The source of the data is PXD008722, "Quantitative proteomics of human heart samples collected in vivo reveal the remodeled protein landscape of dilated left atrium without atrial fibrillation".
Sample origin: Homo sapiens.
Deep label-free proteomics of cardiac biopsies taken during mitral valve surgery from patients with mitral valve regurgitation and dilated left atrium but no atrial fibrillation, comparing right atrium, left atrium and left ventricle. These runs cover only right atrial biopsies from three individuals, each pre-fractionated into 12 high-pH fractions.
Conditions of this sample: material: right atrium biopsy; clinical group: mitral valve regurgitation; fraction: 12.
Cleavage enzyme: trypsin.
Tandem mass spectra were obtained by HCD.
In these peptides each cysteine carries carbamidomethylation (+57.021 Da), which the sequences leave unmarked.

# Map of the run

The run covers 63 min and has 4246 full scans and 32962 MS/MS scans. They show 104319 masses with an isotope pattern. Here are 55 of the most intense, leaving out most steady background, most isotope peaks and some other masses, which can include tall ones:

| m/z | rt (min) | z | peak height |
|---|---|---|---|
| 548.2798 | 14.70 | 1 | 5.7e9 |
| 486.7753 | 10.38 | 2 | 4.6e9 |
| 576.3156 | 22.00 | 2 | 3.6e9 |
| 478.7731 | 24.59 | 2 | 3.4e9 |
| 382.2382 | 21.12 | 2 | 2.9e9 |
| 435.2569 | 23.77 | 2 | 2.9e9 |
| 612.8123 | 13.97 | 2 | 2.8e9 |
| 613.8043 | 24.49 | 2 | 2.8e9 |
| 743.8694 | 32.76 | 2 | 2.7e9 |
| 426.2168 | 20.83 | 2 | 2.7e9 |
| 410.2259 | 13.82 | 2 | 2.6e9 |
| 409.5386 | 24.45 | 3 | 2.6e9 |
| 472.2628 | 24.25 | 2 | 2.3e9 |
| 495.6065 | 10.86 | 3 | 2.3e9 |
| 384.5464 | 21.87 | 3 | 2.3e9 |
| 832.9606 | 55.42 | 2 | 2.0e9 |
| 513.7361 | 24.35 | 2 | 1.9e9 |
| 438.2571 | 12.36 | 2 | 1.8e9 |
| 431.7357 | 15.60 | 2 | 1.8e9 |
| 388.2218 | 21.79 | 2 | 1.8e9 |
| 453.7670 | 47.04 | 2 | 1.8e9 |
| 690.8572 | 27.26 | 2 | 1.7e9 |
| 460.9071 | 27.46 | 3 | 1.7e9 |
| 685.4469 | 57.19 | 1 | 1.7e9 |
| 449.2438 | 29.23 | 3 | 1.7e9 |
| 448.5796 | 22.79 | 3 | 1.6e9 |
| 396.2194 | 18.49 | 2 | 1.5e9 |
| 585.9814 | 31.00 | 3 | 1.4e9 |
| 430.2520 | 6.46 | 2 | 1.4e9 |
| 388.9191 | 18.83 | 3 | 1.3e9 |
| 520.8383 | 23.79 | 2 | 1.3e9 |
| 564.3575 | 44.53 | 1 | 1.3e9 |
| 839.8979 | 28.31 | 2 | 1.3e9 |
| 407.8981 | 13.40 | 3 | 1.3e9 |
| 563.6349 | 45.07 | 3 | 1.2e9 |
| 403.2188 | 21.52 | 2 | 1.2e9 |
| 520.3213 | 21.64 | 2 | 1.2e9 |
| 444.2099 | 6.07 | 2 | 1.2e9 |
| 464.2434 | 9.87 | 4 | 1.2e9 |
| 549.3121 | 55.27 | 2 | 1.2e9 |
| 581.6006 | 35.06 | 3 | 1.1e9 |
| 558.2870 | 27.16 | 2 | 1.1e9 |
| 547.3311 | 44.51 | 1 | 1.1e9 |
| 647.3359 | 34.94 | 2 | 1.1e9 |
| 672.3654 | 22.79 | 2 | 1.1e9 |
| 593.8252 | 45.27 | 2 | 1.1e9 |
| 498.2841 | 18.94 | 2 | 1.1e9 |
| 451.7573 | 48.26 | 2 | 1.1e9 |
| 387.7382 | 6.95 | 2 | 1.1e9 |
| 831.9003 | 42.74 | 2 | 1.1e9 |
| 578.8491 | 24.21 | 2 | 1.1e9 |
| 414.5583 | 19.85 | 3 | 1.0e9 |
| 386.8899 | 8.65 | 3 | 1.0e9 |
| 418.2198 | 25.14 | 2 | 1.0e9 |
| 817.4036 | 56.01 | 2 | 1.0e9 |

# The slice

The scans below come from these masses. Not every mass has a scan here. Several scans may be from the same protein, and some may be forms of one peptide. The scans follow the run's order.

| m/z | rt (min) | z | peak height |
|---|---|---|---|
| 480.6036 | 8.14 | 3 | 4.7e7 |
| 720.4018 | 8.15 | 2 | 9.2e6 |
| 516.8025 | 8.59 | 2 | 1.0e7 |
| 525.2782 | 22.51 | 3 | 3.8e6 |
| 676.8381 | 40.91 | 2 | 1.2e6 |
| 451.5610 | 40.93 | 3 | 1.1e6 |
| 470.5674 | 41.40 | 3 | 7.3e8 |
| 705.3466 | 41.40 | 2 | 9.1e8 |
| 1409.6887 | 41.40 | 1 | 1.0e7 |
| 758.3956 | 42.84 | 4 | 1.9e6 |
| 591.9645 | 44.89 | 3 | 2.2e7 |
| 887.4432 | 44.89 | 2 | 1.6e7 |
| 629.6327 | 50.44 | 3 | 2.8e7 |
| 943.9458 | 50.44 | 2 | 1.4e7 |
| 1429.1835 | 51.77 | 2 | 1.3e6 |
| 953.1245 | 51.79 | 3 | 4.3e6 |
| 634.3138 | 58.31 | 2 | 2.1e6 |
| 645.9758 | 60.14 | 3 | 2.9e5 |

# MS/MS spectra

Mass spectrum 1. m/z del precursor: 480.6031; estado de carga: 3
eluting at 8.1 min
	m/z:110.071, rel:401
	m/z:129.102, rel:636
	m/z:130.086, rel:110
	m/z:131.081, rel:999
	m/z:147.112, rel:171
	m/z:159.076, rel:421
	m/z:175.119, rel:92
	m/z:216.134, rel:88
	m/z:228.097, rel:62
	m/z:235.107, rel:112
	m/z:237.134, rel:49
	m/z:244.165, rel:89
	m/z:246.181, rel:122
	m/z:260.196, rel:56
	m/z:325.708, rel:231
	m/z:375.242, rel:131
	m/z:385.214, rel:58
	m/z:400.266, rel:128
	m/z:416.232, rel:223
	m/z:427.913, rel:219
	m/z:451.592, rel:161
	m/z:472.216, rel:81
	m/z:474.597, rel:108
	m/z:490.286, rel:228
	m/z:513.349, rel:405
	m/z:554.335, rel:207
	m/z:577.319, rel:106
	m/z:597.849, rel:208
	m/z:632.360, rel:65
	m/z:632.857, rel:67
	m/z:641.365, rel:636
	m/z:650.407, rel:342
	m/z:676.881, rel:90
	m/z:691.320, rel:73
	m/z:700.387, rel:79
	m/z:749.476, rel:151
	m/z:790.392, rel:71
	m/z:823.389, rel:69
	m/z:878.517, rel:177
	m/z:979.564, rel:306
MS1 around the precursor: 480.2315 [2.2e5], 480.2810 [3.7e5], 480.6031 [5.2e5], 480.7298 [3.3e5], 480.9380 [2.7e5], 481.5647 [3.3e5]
What each peak is:
110.07,immonium H
129.10,y1-H2O
130.09,y1-NH3
131.08,a2
147.11,y1
159.08,b2
216.13,internal SK
228.10,b3-H2O
237.13,internal VH
244.17,y2
325.71,y5^2+
375.24,y6^2+
400.27,y3
427.91,y11^3+
451.59,y12^3+
474.60,precursor-H2O^3+
490.29,y8^2+
513.35,y4
554.34,y9^2+
597.85,y10^2+
632.36,y11-H2O^2+
632.86,y11-NH3^2+
641.37,y11^2+
650.41,y5
676.88,y12^2+
691.32,b7
749.48,y6
790.39,b8
878.52,y7
979.56,y8
Call: SASSKTEVHIRPK
Chance of being right: 99%

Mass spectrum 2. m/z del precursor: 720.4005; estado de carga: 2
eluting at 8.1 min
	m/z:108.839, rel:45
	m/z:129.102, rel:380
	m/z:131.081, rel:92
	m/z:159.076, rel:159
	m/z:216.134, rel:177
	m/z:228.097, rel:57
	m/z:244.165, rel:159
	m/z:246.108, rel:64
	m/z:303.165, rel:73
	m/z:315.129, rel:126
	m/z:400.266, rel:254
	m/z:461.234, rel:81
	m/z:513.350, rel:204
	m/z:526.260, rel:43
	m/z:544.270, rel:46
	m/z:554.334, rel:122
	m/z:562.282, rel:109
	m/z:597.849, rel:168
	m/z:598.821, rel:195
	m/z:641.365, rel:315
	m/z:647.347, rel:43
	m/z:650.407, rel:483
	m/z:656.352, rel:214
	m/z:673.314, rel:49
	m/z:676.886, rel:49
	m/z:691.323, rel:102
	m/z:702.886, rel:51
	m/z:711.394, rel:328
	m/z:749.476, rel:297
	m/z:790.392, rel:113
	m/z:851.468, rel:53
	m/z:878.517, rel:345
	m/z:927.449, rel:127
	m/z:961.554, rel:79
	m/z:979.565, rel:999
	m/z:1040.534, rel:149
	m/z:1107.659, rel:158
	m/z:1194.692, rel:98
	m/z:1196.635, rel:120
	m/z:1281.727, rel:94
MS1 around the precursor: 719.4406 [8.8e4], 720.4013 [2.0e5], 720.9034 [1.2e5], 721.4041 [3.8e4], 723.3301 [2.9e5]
Same neutral mass as scan 1, at another charge and at about the same time. The peaks in common include that scan's y5, y6, y7, y8, y9^2+, y10^2+, y11^2+ and y12^2+.
What each peak is:
129.10,y1-H2O
131.08,a2
159.08,b2
216.13,internal SK
228.10,b3-H2O
244.17,y2
246.11,b3
303.17,internal SSK
315.13,b4-H2O
400.27,y3
461.23,b5
513.35,y4
544.27,b6-H2O
554.33,y9^2+
562.28,b6
597.85,y10^2+
598.82,b11^2+
641.37,y11^2+
647.35,b12^2+
650.41,y5
673.31,b7-H2O
676.89,y12^2+
691.32,b7
711.39,precursor-H2O^2+
749.48,y6
790.39,b8
878.52,y7
927.45,b9
961.55,y8-H2O
979.57,y8
1040.53,b10
1107.66,y9
1194.69,y10
1196.64,b11
1281.73,y11
Call: SASSKTEVHIRPK
Chance of being right: 99%

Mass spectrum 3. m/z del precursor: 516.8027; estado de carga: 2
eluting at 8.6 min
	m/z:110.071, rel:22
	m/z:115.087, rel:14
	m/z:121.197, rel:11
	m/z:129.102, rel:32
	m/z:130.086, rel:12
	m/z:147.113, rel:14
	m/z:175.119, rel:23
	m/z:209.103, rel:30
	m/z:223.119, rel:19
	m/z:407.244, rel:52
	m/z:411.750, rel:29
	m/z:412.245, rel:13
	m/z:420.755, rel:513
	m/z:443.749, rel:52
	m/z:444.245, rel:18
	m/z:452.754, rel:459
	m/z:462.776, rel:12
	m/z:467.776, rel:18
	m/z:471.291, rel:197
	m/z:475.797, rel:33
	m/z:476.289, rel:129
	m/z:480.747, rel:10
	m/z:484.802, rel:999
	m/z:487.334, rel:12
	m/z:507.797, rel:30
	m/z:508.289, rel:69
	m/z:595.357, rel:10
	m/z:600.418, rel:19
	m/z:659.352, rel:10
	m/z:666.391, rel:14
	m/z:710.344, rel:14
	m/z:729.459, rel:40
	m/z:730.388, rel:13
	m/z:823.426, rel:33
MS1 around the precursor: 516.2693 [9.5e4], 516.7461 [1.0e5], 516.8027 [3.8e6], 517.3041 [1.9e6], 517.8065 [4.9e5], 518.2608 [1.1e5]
What each peak is:
129.10,y1-H2O
130.09,y1-NH3
147.11,y1
443.75,b7^2+
484.80,precursor-CH4SO^2+
487.33,y4
507.80,precursor-H2O^2+
508.29,precursor-NH3^2+
595.36,b5-CH4SO
600.42,y5
659.35,b5
666.39,b6-CH4SO
729.46,y6
730.39,b6
Call: M(ox)RELLARK
Chance of being right: 90%

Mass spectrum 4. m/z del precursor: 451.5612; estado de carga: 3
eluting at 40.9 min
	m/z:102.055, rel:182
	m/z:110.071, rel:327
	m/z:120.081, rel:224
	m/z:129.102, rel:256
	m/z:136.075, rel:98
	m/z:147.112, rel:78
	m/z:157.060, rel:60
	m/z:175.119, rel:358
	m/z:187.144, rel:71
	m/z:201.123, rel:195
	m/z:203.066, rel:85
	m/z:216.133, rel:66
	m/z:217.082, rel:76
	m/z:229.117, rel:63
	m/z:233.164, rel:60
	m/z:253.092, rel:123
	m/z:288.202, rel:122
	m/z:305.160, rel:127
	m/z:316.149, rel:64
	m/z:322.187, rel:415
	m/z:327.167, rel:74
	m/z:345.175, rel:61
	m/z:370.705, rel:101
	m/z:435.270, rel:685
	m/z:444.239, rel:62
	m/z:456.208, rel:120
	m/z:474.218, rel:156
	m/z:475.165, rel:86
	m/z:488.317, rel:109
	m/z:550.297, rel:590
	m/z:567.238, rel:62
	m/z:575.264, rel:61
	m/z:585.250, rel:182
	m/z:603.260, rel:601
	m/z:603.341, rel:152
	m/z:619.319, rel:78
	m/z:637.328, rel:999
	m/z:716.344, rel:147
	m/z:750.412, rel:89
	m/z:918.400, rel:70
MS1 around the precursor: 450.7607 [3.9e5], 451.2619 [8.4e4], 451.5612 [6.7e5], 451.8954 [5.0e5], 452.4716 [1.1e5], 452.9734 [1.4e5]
What each peak is:
102.06,immonium E
120.08,immonium F
175.12,y1
201.12,internal LS
203.07,internal SD
216.13,b2
217.08,internal SE
229.12,internal DL
305.16,y2-NH3
316.15,internal LSD
322.19,y2
327.17,b3-H2O
345.18,b3
435.27,y3
456.21,b4-H2O
474.22,b4
475.17,internal SEEE
550.30,y4
575.26,a5
585.25,b5-H2O
603.26,b5
619.32,y5-H2O
637.33,y5
716.34,b6
750.41,y6
918.40,b8
Call: KSEEELSDLFR
Chance of being right: 99%

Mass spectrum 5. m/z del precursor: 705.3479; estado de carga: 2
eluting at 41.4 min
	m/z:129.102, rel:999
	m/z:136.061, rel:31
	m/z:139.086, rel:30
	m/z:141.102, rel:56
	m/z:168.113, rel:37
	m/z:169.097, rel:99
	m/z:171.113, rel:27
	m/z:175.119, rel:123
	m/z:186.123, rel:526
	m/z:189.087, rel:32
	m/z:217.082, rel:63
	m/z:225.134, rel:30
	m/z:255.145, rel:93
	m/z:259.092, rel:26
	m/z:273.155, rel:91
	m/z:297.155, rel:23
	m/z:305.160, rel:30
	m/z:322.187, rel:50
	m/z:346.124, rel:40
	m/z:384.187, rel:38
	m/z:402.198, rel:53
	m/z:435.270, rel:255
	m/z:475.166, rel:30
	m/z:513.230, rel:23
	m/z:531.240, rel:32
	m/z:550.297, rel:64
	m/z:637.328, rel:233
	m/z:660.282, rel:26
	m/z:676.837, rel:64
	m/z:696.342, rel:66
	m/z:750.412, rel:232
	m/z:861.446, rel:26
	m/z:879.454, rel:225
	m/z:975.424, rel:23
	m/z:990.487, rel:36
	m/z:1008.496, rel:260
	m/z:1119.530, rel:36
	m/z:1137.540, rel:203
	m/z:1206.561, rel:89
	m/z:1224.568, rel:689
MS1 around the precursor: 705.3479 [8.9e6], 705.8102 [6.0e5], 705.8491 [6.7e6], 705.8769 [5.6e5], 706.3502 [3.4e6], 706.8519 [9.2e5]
Against scan 4, the neutral mass is about 57.02 Da heavier. The peaks in common include that scan's y1, y2, y3, y4, y5 and y6. Shifted by that mass: scan 4's b2 to 273.16 (b3 here), b3 to 402.20 (b4 here), b4 to 531.24 (b5 here), b5 to 660.28 (b6 here), b8 to 975.42 (b9 here).
What each peak is:
168.11,b2-H2O
169.10,b2-NH3
175.12,y1
186.12,b2
189.09,internal SE-CO
217.08,internal SE
255.15,b3-H2O
259.09,internal EE
273.16,b3
305.16,y2-NH3
322.19,y2
346.12,internal SEE
384.19,b4-H2O
402.20,b4
435.27,y3
475.17,internal SEEE
513.23,b5-H2O
531.24,b5
550.30,y4
637.33,y5
660.28,b6
676.84,y11^2+
696.34,precursor-H2O^2+
750.41,y6
861.45,y7-H2O
879.45,y7
975.42,b9
990.49,y8-H2O
1008.50,y8
1119.53,y9-H2O
1137.54,y9
1206.56,y10-H2O
1224.57,y10
Call: GKSEEELSDLFR
Chance of being right: 99%

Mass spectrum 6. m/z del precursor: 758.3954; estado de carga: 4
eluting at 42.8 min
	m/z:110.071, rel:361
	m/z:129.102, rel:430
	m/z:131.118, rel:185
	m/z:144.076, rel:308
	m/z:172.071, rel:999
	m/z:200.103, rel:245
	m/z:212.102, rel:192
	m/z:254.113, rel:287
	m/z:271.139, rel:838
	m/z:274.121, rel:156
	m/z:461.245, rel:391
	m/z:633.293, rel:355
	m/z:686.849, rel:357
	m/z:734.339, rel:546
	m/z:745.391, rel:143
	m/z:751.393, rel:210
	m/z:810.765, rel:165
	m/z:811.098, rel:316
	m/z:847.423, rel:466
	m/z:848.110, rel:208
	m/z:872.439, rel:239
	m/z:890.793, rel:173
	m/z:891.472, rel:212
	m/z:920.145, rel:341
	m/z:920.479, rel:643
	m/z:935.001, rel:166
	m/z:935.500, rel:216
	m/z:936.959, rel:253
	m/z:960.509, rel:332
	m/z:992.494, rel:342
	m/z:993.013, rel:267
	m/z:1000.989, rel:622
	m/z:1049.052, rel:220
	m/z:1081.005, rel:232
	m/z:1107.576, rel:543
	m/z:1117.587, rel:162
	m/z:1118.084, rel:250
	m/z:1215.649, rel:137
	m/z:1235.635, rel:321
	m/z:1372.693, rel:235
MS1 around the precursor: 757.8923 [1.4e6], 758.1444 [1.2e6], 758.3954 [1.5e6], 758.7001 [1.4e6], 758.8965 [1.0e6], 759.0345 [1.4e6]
What each peak is: -
Call: unassigned

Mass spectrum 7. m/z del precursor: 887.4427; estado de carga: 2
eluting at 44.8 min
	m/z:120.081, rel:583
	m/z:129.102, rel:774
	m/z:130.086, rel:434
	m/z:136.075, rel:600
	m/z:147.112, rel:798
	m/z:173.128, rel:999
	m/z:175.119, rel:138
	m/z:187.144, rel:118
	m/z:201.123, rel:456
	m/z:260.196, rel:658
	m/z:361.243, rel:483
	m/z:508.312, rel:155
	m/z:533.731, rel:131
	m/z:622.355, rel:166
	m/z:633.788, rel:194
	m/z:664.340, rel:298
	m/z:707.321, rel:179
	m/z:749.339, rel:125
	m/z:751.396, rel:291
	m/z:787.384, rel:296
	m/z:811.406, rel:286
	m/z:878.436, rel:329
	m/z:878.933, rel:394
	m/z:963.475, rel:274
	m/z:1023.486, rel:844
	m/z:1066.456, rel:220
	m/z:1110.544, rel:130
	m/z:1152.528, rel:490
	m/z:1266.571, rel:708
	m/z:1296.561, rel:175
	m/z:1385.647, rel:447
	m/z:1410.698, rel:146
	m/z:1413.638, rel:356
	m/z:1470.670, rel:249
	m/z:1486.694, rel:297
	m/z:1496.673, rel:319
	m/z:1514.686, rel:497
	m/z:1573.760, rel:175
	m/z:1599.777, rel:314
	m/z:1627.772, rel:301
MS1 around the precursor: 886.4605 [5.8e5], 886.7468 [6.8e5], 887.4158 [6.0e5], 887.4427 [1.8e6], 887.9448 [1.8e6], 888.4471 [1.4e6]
What each peak is:
120.08,immonium F
129.10,y1-H2O
130.09,y1-NH3
136.08,immonium Y
147.11,y1
173.13,a2
201.12,b2
260.20,y2
361.24,y3
508.31,y4
622.36,y5
633.79,b11^2+
664.34,b6
707.32,b12^2+
749.34,b13-NH3^2+
751.40,y6
787.38,y13^2+
811.41,b7
878.44,precursor-H2O^2+
878.93,precursor-NH3^2+
963.48,y8
1023.49,b9
1110.54,y9
1152.53,b10
1266.57,b11
1385.65,a12
1410.70,y12
1413.64,b12
1486.69,a13
1496.67,b13-H2O
1514.69,b13
1573.76,y13
1599.78,a14
1627.77,b14
Call: SIYGSRFPDENFTLK
Chance of being right: 99%

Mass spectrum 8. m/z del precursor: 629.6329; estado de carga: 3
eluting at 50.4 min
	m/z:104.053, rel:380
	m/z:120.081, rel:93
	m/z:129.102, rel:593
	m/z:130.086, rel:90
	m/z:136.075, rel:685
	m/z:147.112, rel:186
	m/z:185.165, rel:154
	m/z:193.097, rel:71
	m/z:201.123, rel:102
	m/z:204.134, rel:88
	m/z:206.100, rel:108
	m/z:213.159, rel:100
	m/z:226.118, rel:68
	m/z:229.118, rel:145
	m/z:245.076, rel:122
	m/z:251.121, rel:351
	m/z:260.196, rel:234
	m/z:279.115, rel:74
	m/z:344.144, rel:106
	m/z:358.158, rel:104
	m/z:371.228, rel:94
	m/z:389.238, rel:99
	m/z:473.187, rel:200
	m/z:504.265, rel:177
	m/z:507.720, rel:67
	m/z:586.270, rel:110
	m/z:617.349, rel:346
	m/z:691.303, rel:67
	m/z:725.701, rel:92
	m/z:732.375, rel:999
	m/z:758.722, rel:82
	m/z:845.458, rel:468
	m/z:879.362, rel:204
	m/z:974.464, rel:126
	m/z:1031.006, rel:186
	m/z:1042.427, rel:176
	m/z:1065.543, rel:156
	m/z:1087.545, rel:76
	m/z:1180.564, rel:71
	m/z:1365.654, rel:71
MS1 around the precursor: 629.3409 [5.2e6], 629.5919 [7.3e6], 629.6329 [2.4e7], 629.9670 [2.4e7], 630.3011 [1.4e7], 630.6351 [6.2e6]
What each peak is:
104.05,immonium M
120.08,immonium F
129.10,y1-H2O
130.09,y1-NH3
136.08,immonium Y
147.11,y1
201.12,internal ID-CO
229.12,internal ID
245.08,internal DE
251.12,a2
260.20,y2
279.12,b2
344.14,internal DLD
358.16,internal LDE
371.23,y3-H2O
389.24,y3
473.19,internal DLDE
504.27,y4
617.35,y5
732.38,y6
845.46,y7
879.36,b8
1042.43,b9
1065.54,y9
1180.56,y10
1365.65,y12
Call: MFDKNADGYIDLDELK
Chance of being right: 99%

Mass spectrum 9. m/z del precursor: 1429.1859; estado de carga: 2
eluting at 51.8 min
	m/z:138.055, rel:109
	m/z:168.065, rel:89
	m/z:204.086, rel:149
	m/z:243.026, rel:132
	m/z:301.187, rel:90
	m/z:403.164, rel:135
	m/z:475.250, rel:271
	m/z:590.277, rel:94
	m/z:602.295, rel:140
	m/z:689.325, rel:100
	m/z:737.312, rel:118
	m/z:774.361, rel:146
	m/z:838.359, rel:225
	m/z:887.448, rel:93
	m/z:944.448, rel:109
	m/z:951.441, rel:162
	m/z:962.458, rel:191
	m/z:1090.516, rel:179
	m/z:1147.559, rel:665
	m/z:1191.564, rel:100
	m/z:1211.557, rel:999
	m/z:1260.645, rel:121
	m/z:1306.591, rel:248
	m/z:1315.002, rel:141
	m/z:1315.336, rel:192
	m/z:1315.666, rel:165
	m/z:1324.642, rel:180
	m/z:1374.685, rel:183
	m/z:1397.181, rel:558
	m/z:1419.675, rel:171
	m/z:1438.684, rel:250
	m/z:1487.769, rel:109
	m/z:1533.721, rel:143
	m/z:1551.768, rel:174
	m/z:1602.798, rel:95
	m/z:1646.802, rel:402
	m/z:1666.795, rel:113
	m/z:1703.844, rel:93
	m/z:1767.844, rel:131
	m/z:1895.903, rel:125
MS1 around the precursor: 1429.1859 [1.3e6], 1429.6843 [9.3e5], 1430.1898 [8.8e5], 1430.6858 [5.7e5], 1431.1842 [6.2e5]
What each peak is:
301.19,y3
403.16,internal CEL
475.25,y5
590.28,y6
602.30,b5
689.33,b6
737.31,y7
774.36,y8-CH4SO
838.36,y8
887.45,y9-CH4SO
944.45,b9-H2O
951.44,y9
962.46,b9
1090.52,b10
1147.56,y11-CH4SO
1191.56,b11
1211.56,y11
1260.65,y12-CH4SO
1306.59,b12
1324.64,y12
1374.69,y13-CH4SO
1397.18,precursor-CH4SO^2+
1419.68,b13
1438.68,y13
1487.77,y14-CH4SO
1533.72,b14
1551.77,y14
1602.80,y15-CH4SO
1646.80,b15
1666.80,y15
1703.84,y16-CH4SO
1767.84,y16
1895.90,y17
Call: AKCELSSSVQTDINLPYLTM(ox)DSSGPK
Chance of being right: 99%

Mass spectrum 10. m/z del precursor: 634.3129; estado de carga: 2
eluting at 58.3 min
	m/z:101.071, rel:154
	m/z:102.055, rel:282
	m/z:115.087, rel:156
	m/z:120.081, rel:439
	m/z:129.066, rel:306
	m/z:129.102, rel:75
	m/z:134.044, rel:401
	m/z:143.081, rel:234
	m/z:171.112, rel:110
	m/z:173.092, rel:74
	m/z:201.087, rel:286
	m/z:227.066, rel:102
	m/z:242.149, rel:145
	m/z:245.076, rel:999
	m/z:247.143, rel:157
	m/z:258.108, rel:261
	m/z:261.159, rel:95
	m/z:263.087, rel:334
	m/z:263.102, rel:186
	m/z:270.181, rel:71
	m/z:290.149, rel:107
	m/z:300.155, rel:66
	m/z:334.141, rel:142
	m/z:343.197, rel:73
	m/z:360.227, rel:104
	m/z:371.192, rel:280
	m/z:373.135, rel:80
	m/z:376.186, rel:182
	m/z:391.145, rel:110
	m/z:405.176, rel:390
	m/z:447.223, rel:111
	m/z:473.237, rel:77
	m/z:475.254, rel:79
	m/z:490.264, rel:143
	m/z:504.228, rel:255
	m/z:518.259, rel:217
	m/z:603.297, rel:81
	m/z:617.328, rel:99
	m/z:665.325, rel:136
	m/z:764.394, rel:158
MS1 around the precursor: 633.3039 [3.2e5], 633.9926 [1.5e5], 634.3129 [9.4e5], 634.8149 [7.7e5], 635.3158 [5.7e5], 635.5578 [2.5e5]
What each peak is:
101.07,internal GA-CO
102.06,immonium E
115.09,a2
120.08,immonium F
129.07,internal GA
134.04,y1
143.08,b2
171.11,internal LG
173.09,internal AE-CO
201.09,internal AE
242.15,internal LGA
245.08,y2-H2O
247.14,internal FV
258.11,internal GAE
261.16,internal IF
263.09,y2
263.10,internal FD
270.18,internal VLG
290.15,b3
334.14,internal AFD
360.23,internal IFV
371.19,internal LGAE
373.14,y4-H2O
376.19,internal FDI
391.15,y4
405.18,b4
447.22,internal AFDI
475.25,internal DIFV
490.26,a5
504.23,y5
518.26,b5
603.30,y6
665.33,b6
764.39,b7
Call: AAFDIFVLGAED
Chance of being right: 99%

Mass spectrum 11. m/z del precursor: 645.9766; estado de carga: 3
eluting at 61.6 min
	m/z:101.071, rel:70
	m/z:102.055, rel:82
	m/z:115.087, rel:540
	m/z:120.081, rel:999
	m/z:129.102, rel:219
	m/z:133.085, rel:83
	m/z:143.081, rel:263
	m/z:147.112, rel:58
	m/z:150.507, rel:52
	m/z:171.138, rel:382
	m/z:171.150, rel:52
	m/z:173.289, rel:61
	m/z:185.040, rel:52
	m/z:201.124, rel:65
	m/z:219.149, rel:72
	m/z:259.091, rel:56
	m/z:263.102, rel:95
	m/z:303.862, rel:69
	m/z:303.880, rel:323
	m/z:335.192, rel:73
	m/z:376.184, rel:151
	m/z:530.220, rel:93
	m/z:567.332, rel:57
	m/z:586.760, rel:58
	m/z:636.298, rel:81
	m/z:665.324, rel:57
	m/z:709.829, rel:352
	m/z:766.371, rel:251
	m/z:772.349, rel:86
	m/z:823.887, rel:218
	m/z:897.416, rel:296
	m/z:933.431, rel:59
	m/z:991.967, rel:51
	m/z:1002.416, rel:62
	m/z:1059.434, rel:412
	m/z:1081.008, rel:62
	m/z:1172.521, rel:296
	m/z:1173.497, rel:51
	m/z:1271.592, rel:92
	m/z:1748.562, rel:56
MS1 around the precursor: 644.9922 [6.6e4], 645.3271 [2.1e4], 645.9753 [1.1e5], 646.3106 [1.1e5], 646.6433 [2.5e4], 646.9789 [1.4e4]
Against scan 10, this peptide measures about 668.30 Da heavier. Shared peaks include that scan's b2 and b6. Moved by the same mass: that scan's y4 to 1059.43 (y10 here), y5 to 1172.52 (y11 here).
What each peak is:
115.09,a2
120.08,immonium F
129.10,y1-H2O
143.08,b2
147.11,y1
201.12,internal IS
263.10,internal FD
335.19,y3
376.18,internal FDI
530.22,y10^2+
586.76,y11^2+
636.30,y12^2+
665.32,b6
709.83,y13^2+
766.37,y14^2+
823.89,y15^2+
897.42,y16^2+
1002.42,y9
1059.43,y10
1172.52,y11
1271.59,b12
Call: AAFDIFVLGAEDGCISTK + a sodium ion in place of a proton (+21.982 Da) (site open)
Chance of being right: 90%

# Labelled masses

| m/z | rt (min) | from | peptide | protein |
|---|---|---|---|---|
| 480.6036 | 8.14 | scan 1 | SASSKTEVHIRPK | LAP3 |
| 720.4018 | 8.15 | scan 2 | SASSKTEVHIRPK | LAP3 |
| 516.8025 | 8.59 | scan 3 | M(ox)RELLARK | HSPA9 |
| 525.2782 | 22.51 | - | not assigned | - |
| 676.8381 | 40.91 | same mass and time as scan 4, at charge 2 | KSEEELSDLFR | TNNC1 |
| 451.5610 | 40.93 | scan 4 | KSEEELSDLFR | TNNC1 |
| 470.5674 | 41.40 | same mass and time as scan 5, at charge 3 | GKSEEELSDLFR | TNNC1 |
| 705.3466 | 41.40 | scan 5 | GKSEEELSDLFR | TNNC1 |
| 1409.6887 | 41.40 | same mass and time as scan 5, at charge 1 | GKSEEELSDLFR | TNNC1 |
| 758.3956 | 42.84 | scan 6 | not assigned | - |
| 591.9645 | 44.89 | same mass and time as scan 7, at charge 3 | SIYGSRFPDENFTLK | PPIF |
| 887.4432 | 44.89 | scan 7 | SIYGSRFPDENFTLK | PPIF |
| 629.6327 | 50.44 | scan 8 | MFDKNADGYIDLDELK | TNNC1 |
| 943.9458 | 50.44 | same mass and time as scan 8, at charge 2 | MFDKNADGYIDLDELK | TNNC1 |
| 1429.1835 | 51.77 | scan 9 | AKCELSSSVQTDINLPYLTM(ox)DSSGPK | HSPA9 |
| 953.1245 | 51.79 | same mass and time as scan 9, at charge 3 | AKCELSSSVQTDINLPYLTM(ox)DSSGPK | HSPA9 |
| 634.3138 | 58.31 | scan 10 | AAFDIFVLGAED | TNNC1 |
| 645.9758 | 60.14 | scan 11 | AAFDIFVLGAEDGCISTK and a sodium ion in place of a proton (+21.982 Da), position not fixed by the fragments | TNNC1 |

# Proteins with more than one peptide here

- Scans 3 and 9: 2 peptides of Stress-70 protein, mitochondrial (HSPA9, P38646). These scans cover residues 315-340 and 618-625 of its 679 residues.
- Scans 4, 5, 8, 10 and 11: 5 peptides of Troponin C, slow skeletal and cardiac muscles (TNNC1, P63316). These scans cover residues 22-39 and 91-118 of its 161 residues.